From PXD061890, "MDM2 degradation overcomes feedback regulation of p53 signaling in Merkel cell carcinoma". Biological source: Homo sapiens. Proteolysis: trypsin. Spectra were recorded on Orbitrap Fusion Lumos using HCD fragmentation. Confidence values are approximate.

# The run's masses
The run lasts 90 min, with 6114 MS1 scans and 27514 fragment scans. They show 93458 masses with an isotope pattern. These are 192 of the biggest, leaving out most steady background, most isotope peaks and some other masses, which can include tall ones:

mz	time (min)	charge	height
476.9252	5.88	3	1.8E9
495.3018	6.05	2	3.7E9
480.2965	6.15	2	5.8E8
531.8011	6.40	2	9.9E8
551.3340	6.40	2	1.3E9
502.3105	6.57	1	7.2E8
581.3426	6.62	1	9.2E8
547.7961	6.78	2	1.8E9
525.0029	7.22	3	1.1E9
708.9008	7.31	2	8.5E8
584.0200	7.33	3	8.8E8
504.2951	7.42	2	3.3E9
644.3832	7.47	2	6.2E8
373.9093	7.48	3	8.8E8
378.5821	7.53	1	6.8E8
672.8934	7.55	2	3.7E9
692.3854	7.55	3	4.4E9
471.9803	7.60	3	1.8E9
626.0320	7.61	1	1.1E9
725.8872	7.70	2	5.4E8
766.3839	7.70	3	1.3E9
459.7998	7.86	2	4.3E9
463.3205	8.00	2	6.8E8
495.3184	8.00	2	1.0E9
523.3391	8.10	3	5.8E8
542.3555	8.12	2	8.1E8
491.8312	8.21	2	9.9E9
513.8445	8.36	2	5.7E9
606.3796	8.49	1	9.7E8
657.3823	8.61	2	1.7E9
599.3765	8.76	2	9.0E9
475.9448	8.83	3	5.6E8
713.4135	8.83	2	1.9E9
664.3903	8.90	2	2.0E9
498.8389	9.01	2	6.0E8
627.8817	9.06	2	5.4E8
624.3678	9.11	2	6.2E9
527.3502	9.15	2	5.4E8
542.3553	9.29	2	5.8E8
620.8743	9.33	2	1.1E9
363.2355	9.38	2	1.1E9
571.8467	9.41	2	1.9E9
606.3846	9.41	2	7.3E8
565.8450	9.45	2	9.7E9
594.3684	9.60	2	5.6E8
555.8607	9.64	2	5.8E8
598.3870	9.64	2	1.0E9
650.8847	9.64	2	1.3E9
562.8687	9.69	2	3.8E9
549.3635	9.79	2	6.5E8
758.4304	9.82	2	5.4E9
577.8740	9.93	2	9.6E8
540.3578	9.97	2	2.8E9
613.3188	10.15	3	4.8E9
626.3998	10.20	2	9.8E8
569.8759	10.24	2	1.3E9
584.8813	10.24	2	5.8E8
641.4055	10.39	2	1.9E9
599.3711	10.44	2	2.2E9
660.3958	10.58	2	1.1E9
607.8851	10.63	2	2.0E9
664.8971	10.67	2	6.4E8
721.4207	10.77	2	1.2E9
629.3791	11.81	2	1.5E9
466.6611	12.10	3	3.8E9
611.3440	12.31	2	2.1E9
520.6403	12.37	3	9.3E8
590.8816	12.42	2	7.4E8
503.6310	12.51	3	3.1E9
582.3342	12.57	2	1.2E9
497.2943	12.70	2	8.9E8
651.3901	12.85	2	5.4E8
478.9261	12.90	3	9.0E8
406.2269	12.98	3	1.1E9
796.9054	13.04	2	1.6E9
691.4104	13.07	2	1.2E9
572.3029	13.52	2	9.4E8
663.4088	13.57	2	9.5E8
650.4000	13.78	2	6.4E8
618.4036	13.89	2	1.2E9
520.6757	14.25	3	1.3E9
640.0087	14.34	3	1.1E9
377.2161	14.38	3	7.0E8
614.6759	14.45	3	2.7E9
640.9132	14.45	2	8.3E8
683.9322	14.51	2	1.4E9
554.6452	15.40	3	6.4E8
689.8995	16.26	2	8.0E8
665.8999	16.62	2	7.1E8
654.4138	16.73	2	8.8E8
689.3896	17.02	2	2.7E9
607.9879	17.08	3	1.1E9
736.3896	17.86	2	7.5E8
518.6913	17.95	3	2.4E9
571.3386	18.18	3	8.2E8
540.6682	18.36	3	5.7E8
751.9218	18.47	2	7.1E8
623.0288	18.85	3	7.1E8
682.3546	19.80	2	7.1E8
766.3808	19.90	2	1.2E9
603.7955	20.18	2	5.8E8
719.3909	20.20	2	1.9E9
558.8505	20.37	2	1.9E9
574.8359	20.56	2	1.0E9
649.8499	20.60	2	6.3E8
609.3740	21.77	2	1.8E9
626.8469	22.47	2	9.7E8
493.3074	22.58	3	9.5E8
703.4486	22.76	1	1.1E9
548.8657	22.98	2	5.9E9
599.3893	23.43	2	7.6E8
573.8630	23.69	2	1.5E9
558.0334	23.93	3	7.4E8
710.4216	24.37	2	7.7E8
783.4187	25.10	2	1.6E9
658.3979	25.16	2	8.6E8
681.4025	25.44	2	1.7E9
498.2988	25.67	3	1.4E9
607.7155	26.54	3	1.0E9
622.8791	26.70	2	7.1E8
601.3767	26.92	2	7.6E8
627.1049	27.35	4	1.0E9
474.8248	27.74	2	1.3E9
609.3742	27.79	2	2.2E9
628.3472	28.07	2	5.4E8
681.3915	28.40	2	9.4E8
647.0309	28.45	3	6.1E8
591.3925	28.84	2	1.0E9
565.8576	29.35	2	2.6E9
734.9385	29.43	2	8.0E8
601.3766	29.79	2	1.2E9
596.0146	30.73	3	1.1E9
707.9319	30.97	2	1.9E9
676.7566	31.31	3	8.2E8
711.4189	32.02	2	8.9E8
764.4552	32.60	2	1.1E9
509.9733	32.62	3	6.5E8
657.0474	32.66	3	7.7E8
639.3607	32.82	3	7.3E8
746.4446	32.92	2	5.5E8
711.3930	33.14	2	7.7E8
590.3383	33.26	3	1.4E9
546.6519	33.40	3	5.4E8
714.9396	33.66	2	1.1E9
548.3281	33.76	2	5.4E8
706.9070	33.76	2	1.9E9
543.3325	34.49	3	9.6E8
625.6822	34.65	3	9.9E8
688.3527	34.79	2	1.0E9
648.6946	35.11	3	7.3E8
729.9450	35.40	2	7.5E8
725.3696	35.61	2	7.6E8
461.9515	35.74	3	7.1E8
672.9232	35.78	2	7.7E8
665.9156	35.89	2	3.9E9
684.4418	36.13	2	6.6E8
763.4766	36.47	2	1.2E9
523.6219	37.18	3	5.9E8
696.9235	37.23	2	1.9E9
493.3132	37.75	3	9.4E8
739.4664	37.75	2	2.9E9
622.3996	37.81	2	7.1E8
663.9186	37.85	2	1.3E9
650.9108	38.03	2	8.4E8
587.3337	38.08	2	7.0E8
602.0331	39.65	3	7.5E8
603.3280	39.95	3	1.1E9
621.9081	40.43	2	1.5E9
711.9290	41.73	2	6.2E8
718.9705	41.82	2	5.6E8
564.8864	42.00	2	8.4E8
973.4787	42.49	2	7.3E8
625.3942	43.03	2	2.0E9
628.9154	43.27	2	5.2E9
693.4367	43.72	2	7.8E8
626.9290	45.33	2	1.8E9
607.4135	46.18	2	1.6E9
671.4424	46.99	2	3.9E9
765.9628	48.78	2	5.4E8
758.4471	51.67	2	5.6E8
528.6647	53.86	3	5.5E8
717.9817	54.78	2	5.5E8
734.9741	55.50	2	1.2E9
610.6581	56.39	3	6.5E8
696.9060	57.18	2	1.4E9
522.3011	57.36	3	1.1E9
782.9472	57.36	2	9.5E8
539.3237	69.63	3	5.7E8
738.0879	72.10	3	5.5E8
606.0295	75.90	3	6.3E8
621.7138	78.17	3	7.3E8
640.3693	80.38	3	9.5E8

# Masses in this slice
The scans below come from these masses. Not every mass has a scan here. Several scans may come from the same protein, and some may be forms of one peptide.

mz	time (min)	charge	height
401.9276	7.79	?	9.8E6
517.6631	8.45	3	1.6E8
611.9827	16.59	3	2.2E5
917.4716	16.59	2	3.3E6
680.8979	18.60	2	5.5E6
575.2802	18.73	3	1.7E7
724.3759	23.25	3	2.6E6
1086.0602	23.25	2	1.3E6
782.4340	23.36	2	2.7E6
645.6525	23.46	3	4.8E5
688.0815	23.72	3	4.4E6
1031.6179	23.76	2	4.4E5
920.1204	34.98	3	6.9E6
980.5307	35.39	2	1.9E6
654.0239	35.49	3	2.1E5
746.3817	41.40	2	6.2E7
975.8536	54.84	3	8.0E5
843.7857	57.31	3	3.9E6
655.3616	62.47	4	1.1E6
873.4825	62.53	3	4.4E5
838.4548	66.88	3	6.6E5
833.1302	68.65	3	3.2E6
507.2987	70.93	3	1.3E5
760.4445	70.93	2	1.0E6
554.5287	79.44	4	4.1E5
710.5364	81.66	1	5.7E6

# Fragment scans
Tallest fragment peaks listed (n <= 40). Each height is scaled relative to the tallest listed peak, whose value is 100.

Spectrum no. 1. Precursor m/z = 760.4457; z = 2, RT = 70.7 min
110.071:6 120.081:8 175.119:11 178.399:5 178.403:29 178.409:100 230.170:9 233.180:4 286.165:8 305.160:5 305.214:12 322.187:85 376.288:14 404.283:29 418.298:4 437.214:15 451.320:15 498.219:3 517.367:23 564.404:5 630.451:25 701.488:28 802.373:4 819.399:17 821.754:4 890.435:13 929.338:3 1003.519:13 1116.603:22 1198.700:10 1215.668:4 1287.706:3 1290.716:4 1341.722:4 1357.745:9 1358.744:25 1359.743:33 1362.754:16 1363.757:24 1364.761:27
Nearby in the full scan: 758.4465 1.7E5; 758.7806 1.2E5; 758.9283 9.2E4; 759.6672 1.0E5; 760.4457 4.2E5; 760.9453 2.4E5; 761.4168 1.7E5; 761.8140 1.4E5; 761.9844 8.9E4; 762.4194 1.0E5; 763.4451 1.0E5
Plausible peptides: {"[TMTpro]-VLLAPLGDDFR": "high"}
Source protein: Alpha-mannosidase 2 (MAN2A1, Q16706)
Identified fragments: y2 = 322.187; b1 = 404.283; b4 = 701.488; b3 = 630.451; b2 = 517.367; y10 = 1116.603; y7 = 819.399; y3 = 437.214; a1 = 376.288; y9 = 1003.519; y8 = 890.435; cleaved tag = 305.214; y1 = 175.119; b9 = 1198.700; F immonium = 120.081; y2-NH3 = 305.160; y7-NH3 = 802.373; internal-PLGDD = 498.219

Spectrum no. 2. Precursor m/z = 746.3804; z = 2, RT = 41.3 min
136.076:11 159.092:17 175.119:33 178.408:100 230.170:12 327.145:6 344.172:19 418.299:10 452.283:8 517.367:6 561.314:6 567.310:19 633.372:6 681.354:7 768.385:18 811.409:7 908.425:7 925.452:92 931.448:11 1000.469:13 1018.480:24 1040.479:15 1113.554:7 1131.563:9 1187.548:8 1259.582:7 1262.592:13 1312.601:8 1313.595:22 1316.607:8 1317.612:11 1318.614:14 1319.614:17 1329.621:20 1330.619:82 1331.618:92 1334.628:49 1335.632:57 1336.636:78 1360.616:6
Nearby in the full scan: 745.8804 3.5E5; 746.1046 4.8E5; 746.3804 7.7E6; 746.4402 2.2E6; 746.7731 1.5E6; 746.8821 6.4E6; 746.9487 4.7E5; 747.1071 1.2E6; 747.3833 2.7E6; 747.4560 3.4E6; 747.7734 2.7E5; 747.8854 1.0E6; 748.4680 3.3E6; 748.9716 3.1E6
Plausible peptides: {"[TMTpro]-FDNSYSLWR": "high"}
Source protein: Golgi resident protein GCP60 (ACBD3, Q9H3P7)
Identified fragments: y7 = 925.452; y1 = 175.119; b6 = 1018.480; b2 = 567.310; y2-NH3 = 344.172; b4 = 768.385; W immonium = 159.092; y8 = 1040.479; b6-H2O = 1000.469; Y immonium = 136.076; b5 = 931.448; b7 = 1131.563; b1 = 452.283; b7-H2O = 1113.554; y7-NH3 = 908.425; b3 = 681.354; y6 = 811.409; y4 = 561.314

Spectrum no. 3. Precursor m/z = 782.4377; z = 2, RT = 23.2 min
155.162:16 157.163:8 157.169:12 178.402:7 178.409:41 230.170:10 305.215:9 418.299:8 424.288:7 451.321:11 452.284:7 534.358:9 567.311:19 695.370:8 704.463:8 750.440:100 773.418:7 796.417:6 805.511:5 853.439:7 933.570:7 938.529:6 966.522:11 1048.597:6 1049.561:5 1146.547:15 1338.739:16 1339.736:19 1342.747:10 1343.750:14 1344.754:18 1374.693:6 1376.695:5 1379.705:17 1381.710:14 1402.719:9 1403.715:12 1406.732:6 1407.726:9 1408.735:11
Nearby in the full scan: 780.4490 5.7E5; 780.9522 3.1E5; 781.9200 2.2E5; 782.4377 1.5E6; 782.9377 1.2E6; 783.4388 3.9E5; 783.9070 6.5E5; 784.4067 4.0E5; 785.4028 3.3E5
Plausible peptides: {"[TMTpro]-FDQTGLM[Oxidation]K[TMTpro]": "high"}
Source protein: Alpha-mannosidase 2 (MAN2A1, Q16706)
Identified fragments: parent-CH4SO^2 = 750.440; b2 = 567.311; y1 = 451.321; b6 = 966.522; cleaved tag = 305.215; y2-CH4SO = 534.358; b3 = 695.370; y4-CH4SO = 704.463; b1 = 452.284; b5 = 853.439; a1 = 424.288; y6-CH4SO = 933.570; b4 = 796.417; y7-CH4SO = 1048.597; a6 = 938.529; y5-CH4SO = 805.511; b7-CH4SO = 1049.561

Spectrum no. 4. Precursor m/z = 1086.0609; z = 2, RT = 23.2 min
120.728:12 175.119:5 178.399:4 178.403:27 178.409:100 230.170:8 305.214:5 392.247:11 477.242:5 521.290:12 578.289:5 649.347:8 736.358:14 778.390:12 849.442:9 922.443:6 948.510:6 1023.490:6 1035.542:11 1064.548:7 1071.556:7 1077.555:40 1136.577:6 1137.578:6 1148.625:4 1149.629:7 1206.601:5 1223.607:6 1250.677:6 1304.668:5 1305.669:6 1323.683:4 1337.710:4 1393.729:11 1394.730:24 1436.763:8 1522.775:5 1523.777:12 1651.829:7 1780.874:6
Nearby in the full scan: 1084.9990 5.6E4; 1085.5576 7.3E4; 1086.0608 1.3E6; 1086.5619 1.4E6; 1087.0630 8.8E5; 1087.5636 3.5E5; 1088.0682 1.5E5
Plausible peptides: {"[TMTpro]-SEQEGSTLSVISATSSAGR": "high"}
Source protein: AP-5 complex subunit zeta-1 (AP5Z1, O43299)
Identified fragments: parent-NH3^2 = 1077.555; y8 = 736.358; b4 = 778.390; b2 = 521.290; b1 = 392.247; y15 = 1393.729; y11 = 1035.542; y9 = 849.442; b3 = 649.347; b6 = 922.443; b7 = 1023.490; y10 = 948.510; b10-H2O M+1 = 1305.669; b9 = 1223.607; b8 M+1 = 1137.578; b8 = 1136.577; y6 = 578.289; y5 = 477.242; cleaved tag = 305.214; b10-H2O = 1304.668; y1 = 175.119; y12 = 1148.625

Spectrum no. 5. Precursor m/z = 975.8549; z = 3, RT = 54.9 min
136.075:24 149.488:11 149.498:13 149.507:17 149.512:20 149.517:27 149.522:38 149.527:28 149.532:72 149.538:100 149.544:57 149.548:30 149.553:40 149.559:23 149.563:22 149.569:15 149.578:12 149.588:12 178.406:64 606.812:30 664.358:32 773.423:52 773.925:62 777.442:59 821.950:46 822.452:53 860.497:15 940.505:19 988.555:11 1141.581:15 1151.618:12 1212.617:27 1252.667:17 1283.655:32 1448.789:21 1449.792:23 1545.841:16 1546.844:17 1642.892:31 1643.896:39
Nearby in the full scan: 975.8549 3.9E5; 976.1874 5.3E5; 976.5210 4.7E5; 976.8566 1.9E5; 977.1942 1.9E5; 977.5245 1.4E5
Plausible peptides: unidentified

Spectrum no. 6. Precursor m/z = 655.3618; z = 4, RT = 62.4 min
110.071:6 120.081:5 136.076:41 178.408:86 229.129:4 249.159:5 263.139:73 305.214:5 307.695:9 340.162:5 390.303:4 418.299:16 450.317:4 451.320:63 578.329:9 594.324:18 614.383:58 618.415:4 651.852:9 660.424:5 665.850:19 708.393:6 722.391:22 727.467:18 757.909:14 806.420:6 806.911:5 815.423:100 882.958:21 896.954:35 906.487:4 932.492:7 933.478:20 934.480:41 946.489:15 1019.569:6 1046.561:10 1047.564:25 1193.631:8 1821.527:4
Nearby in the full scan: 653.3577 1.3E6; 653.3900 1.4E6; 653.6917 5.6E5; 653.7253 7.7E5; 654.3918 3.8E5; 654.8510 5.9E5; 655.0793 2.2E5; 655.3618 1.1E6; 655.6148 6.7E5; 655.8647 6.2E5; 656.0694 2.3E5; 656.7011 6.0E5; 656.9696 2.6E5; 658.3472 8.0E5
Plausible peptides: {"[TMTpro]-ILESASSNSHLADYVLYK[TMTpro]": "high"}
Source protein: Alpha-mannosidase 2 (MAN2A1, Q16706)
Identified fragments: b13^2 = 815.423; internal-YV = 263.139; y1 = 451.320; y2 = 614.383; Y immonium = 136.076; b14^2 = 896.954; b11^2 = 722.391; b10^2 = 665.850; y3 = 727.467; b1 = 418.299; b15^2 = 946.489; b12^2 = 757.909; y2^2 = 307.695; b9 = 1193.631; H immonium = 110.071; b13-H2O^2 = 806.420; b13-NH3^2 = 806.911; b3 = 660.424; cleaved tag = 305.214; a1 = 390.303

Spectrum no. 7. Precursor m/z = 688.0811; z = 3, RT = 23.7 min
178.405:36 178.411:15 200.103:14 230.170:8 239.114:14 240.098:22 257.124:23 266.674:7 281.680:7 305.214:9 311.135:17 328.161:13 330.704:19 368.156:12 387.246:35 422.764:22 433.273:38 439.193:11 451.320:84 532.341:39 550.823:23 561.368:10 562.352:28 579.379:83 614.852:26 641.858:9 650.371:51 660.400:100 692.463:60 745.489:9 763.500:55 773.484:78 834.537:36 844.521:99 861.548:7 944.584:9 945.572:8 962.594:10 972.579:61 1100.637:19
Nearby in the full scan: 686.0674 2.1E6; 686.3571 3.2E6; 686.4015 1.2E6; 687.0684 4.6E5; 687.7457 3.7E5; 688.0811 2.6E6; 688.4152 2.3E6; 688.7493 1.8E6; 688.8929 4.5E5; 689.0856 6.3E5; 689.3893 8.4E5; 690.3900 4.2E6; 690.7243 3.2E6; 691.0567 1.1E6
Plausible peptides: {"[TMTpro]-QVQLAQQQAALQK[TMTpro]": "high"}
Source protein: Golgi resident protein GCP60 (ACBD3, Q9H3P7)
Identified fragments: b3 = 660.400; b5 = 844.521; y1 = 451.320; y2 = 579.379; b4 = 773.484; b6 = 972.579; y3 = 692.463; y4 = 763.500; b2 = 532.341; b1 = 433.273; y5 = 834.537; y2-NH3 = 562.352; internal-QQ = 257.124; b7 = 1100.637; internal-AQ = 200.103; internal-AQQ = 328.161; y6 = 962.594; y2-H2O = 561.368; cleaved tag = 305.214; a6 = 944.584; y4-H2O = 745.489; y6-NH3 = 945.572; y2-NH3^2 = 281.680

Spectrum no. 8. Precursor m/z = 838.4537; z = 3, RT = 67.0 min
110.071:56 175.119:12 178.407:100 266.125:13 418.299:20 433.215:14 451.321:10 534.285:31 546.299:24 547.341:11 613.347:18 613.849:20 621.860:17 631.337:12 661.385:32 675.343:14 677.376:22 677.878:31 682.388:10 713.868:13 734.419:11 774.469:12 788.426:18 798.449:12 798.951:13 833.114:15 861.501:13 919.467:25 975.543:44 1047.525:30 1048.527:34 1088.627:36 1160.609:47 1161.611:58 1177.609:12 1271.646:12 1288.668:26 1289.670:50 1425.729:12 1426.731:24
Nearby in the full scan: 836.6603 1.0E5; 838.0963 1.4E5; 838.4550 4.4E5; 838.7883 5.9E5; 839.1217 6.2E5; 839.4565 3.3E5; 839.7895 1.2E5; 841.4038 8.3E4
Plausible peptides: {"[TMTpro]-IENLSNLHQLQMLELGSNR": "high"}
Source protein: Protein phosphatase 1 regulatory subunit 7 (PPP1R7, Q15435)
Identified fragments: b18-NH3^2 = 1161.611; H immonium = 110.071; y10 = 1160.609; b6 = 975.543; b7 = 1088.627; y18^2 = 1048.527; b3 = 661.385; b9^2 M+1 = 677.878; y9 = 1047.525; y11 = 1288.668; y8 = 919.467; y5 = 546.299; b9^2 = 677.376; b8^2 M+1 = 613.849; b1 = 418.299; y7 = 788.426; b8^2 = 613.347; y4 = 433.215; y6 = 675.343; internal-HQ = 266.125; b5 = 861.501; y11-NH3 = 1271.646; y1 = 175.119; y12 = 1425.729; b4 = 774.469; b2 = 547.341

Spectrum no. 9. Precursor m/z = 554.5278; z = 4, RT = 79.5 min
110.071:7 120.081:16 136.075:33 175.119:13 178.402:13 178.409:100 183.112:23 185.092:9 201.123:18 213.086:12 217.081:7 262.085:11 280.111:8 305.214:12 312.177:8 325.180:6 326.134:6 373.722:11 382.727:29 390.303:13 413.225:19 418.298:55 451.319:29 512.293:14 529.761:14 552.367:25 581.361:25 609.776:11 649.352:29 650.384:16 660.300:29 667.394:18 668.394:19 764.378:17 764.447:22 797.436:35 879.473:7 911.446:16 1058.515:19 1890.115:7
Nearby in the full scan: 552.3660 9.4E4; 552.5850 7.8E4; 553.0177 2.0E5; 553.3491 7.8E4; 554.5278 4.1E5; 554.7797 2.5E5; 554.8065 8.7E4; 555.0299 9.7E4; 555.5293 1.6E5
Plausible peptides: {"[TMTpro]-IYSEVTC[Carbamidomethyl]FFDHVTHR": "high"}
Source protein: Alpha-mannosidase 2 (MAN2A1, Q16706)
Identified fragments: b1 = 418.298; b4 = 797.436; Y immonium = 136.075; y5 = 649.352; y10^2 = 660.300; b2 = 581.361; internal-VT-H2O = 183.112; y3 = 413.225; y8 = 1058.515; b3 = 668.394; internal-VT = 201.123; y6 = 764.378; F immonium = 120.081; y7 = 911.446; b3-H2O = 650.384; y4 = 512.293; y8^2 = 529.761; a1 = 390.303; y1 = 175.119; cleaved tag = 305.214; internal-TC[Carbamidomethyl] = 262.085; y9^2 = 609.776; y2 = 312.177; internal-SE = 217.081; H immonium = 110.071; y5^2 = 325.180

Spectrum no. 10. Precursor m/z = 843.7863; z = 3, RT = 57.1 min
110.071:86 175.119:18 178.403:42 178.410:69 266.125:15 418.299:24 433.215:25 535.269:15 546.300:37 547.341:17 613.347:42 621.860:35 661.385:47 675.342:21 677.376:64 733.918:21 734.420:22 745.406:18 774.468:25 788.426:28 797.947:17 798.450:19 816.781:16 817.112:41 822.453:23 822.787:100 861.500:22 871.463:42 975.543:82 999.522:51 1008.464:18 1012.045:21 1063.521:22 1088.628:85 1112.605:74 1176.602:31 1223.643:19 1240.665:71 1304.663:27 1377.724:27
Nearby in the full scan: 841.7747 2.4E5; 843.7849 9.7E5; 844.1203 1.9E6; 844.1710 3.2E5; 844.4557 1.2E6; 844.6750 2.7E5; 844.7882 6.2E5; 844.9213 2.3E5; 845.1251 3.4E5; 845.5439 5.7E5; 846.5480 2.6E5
Compared with scan 8, this peptide measures about 16.00 Da heavier. Recurring here: that scan's b7, b8^2, b9^2, y1, y4, y5, y6 and y7. Shifted by that mass: that scan's y9 to 1063.521, y10 to 1176.602, y11 to 1304.663.
Plausible peptides: {"[TMTpro]-IENLSNLHQLQM[Oxidation]LELGSNR": "high"}
Source protein: Protein phosphatase 1 regulatory subunit 7 (PPP1R7, Q15435)
Identified fragments: H immonium = 110.071; b7 = 1088.628; b6 = 975.543; y10-CH4SO = 1112.605; y11-CH4SO = 1240.665; b9^2 = 677.376; y9-CH4SO = 999.522; b3 = 661.385; b12^2 = 871.463; b8^2 = 613.347; y5 = 546.300; y10 = 1176.602; y7 = 788.426; y12-CH4SO = 1377.724; y11 = 1304.663; b4 = 774.468; y4 = 433.215; b1 = 418.299; parent-CH4SO^3 = 822.453; b5 = 861.500; b10^2 M+1 = 734.420; y9 = 1063.521; b10^2 = 733.918; y6 = 675.342; b11^2 M+1 = 798.450; y1 = 175.119; b2 = 547.341; b11^2 = 797.947; internal-HQ = 266.125

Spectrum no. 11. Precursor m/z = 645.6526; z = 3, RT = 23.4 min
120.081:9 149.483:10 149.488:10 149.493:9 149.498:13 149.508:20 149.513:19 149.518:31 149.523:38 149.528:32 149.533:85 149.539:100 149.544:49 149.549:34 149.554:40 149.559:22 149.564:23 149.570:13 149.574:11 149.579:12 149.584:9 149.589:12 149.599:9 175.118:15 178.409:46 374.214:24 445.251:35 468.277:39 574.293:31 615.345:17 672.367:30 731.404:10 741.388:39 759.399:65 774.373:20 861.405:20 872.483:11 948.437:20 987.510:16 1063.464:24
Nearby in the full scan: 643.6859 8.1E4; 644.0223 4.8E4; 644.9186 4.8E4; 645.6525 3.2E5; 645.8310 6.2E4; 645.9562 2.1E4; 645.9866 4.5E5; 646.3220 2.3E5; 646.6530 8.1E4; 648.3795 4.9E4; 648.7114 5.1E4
Plausible peptides: {"[TMTpro]-YFGSIDSSEAEAGAAR": "high"}
Source protein: Period circadian protein homolog 1 (PER1, O15534)
Identified fragments: b4 = 759.399; b4-H2O = 741.388; b1 = 468.277; y5 = 445.251; y6 = 574.293; b3 = 672.367; y11 = 1063.464; y4 = 374.214; y8 = 774.373; y9 = 861.405; y10 = 948.437; b2 = 615.345; b6 = 987.510; y1 = 175.118; b5 = 872.483; a4 = 731.404; F immonium = 120.081

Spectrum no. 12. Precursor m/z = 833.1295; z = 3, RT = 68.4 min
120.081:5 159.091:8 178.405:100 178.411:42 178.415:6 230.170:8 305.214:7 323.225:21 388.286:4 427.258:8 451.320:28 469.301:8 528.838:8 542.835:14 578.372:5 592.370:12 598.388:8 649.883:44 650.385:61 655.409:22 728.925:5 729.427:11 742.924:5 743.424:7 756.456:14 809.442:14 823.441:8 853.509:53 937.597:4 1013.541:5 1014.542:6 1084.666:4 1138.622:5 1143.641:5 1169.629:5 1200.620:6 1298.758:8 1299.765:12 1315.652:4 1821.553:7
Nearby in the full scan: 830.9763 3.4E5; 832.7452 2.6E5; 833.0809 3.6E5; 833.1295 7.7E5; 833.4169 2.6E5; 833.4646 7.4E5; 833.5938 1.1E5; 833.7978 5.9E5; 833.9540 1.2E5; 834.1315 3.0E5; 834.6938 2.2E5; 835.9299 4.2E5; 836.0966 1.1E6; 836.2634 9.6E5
Plausible peptides: unidentified

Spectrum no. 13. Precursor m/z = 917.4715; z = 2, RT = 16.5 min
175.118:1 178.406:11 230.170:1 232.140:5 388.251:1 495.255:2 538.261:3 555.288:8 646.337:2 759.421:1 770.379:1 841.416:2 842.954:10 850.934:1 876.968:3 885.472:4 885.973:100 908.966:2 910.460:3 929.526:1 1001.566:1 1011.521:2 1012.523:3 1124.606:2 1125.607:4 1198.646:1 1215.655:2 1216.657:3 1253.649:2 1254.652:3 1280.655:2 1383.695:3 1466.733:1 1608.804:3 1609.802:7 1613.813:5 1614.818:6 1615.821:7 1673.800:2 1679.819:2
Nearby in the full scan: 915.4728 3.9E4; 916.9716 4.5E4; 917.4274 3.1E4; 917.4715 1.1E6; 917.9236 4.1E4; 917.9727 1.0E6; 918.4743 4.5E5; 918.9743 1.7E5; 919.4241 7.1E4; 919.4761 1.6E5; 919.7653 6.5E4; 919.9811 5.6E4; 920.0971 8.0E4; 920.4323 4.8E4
Plausible peptides: {"[TMTpro]-M[Oxidation]EELGLASQPPEGR": "fairly high"}
Source protein: Retinoic acid-induced protein 1 (RAI1, Q7Z5J4)
Identified fragments: y5 = 555.288; y2 = 232.140; parent-CH4SO^2 = 885.472; y5-NH3 = 538.261; b9-CH4SO M+1 = 1216.657; y10 = 1011.521; y11 = 1124.606; b9-CH4SO = 1215.655; y8 = 841.416; b3-CH4SO = 646.337; y12 = 1253.649; y7 = 770.379; b6-CH4SO = 929.526; y1 = 175.118; b4-CH4SO = 759.421

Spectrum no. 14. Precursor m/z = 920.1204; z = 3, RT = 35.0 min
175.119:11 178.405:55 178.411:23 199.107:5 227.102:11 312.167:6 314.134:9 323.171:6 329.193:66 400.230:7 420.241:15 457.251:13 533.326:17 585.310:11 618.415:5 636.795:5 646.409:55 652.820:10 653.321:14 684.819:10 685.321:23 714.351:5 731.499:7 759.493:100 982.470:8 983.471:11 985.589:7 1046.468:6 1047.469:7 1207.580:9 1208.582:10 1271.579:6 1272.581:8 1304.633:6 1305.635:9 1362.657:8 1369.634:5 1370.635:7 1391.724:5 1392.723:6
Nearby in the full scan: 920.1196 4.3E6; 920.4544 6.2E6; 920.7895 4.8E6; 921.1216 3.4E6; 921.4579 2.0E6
Plausible peptides: {"[TMTpro]-DLLLPESC[Carbamidomethyl]TGPPQGQM[Oxidation]EGAGAPGR": "high"}
Source protein: Retinoic acid-induced protein 1 (RAI1, Q7Z5J4)
Identified fragments: b4 = 759.493; y3 = 329.193; b3 = 646.409; b2 = 533.326; b1 = 420.241; y14-CH4SO^2 M+1 = 653.321; y5 = 457.251; internal-PE = 227.102; y7 = 585.310; y1 = 175.119; y13-CH4SO M+1 = 1208.582; y14^2 = 684.819; y14-CH4SO^2 = 652.820; y13-CH4SO = 1207.580; internal-PES = 314.134; y14-CH4SO M+1 = 1305.635; y11-CH4SO = 982.470; y13 M+1 = 1272.581; y11 M+1 = 1047.469; y4 = 400.230; a4 = 731.499; b6 = 985.589; y3-NH3 = 312.167; y11 = 1046.468; y14-CH4SO = 1304.633; internal-PPQ = 323.171; y13 = 1271.579; y8 = 714.351; internal-PE-CO = 199.107; a3 = 618.415

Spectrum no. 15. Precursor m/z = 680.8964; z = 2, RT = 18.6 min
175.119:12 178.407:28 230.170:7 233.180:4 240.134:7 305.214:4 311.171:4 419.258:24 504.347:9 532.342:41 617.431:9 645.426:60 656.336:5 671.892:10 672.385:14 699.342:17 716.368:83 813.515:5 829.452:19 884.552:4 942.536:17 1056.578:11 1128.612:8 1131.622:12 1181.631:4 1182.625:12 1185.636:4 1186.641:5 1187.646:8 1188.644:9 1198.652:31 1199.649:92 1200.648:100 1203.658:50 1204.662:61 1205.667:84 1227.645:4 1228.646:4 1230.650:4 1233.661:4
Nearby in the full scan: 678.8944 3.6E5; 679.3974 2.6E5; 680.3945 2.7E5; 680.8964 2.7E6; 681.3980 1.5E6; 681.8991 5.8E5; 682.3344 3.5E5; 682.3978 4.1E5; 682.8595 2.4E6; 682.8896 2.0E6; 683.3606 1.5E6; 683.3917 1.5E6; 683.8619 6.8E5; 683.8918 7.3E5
Plausible peptides: {"[TMTpro]-NLIPAAAGSSR": "high"}
Source protein: Plexin-A3 (PLXNA3, P51805)
Identified fragments: y8 = 716.368; b3 = 645.426; b2 = 532.342; b1 = 419.258; y9 = 829.452; y8-NH3 = 699.342; y10 = 942.536; parent-NH3^2 = 672.385; y1 = 175.119; parent-H2O^2 = 671.892; a2 = 504.347; a3 = 617.431; internal-PAA = 240.134; b5 = 813.515; b6 = 884.552; cleaved tag = 305.214; internal-PAAA = 311.171

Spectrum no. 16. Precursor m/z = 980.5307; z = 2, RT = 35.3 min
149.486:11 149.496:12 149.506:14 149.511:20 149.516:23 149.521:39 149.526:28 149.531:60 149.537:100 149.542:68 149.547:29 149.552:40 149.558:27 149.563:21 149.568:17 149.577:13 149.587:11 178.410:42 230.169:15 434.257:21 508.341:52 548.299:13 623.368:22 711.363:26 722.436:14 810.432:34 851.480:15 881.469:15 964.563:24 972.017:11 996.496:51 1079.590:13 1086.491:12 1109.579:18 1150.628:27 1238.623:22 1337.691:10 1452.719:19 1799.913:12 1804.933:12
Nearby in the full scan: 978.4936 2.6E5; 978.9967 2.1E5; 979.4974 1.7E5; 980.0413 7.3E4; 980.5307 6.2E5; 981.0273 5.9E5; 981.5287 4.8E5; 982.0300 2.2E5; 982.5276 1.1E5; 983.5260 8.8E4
Plausible peptides: {"[TMTpro]-ENYVADIEVDGK[TMTpro]": "high"}
Source protein: Transforming protein RhoA (RHOA, P61586) (or a close relative)
Identified fragments: y2 = 508.341; b6 = 996.496; b4 = 810.432; y8 = 1150.628; b3 = 711.363; y6 = 964.563; b8 = 1238.623; y3 = 623.368; b1 = 434.257; b10 = 1452.719; b7 = 1109.579; b5 = 881.469; y5 = 851.480; y4 = 722.436; y7 = 1079.590; b2 = 548.299; parent-NH3^2 = 972.017; b9 = 1337.691

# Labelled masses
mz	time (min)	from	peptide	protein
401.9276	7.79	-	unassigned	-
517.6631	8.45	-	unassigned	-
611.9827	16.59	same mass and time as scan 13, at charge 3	[TMTpro]-M[Oxidation]EELGLASQPPEGR	RAI1
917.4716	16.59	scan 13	[TMTpro]-M[Oxidation]EELGLASQPPEGR	RAI1
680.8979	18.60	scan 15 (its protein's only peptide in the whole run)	[TMTpro]-NLIPAAAGSSR	PLXNA3 (rests on one peptide)
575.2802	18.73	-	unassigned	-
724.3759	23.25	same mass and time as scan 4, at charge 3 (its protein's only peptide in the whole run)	[TMTpro]-SEQEGSTLSVISATSSAGR	AP5Z1 (rests on one peptide)
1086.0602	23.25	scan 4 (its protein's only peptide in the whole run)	[TMTpro]-SEQEGSTLSVISATSSAGR	AP5Z1 (rests on one peptide)
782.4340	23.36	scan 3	[TMTpro]-FDQTGLM[Oxidation]K[TMTpro]	MAN2A1
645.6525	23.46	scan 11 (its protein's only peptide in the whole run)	[TMTpro]-YFGSIDSSEAEAGAAR	PER1 (rests on one peptide)
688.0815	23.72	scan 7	[TMTpro]-QVQLAQQQAALQK[TMTpro]	ACBD3
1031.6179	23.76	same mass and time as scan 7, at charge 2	[TMTpro]-QVQLAQQQAALQK[TMTpro]	ACBD3
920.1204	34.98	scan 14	[TMTpro]-DLLLPESC[Carbamidomethyl]TGPPQGQM[Oxidation]EGAGAPGR	RAI1
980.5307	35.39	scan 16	[TMTpro]-ENYVADIEVDGK[TMTpro]	RHOA (or a close relative)
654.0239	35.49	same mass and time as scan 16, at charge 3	[TMTpro]-ENYVADIEVDGK[TMTpro]	RHOA (or a close relative)
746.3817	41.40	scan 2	[TMTpro]-FDNSYSLWR	ACBD3
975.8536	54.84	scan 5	unassigned	-
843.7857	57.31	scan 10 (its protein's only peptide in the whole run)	[TMTpro]-IENLSNLHQLQM[Oxidation]LELGSNR	PPP1R7 (rests on one peptide)
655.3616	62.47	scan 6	[TMTpro]-ILESASSNSHLADYVLYK[TMTpro]	MAN2A1
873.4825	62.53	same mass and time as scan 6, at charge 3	[TMTpro]-ILESASSNSHLADYVLYK[TMTpro]	MAN2A1
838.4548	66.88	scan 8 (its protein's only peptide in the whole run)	[TMTpro]-IENLSNLHQLQMLELGSNR	PPP1R7 (rests on one peptide)
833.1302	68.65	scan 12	unassigned	-
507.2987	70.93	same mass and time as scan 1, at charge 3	[TMTpro]-VLLAPLGDDFR	MAN2A1
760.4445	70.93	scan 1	[TMTpro]-VLLAPLGDDFR	MAN2A1
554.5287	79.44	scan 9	[TMTpro]-IYSEVTC[Carbamidomethyl]FFDHVTHR	MAN2A1
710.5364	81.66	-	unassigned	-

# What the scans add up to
- Scans 1, 3, 6 and 9: 4 peptides of Alpha-mannosidase 2 (MAN2A1, Q16706). These scans cover residues 418-428, 720-737, 769-776 and 834-848 of its 1144 residues.
- Scans 2 and 7: 2 peptides of Golgi resident protein GCP60 (ACBD3, Q9H3P7). These scans cover residues 294-306 and 508-516 of its 528 residues.
- Scans 13 and 14: 2 peptides of Retinoic acid-induced protein 1 (RAI1, Q7Z5J4). These scans cover residues 1023-1046 and 1501-1514 of its 1906 residues.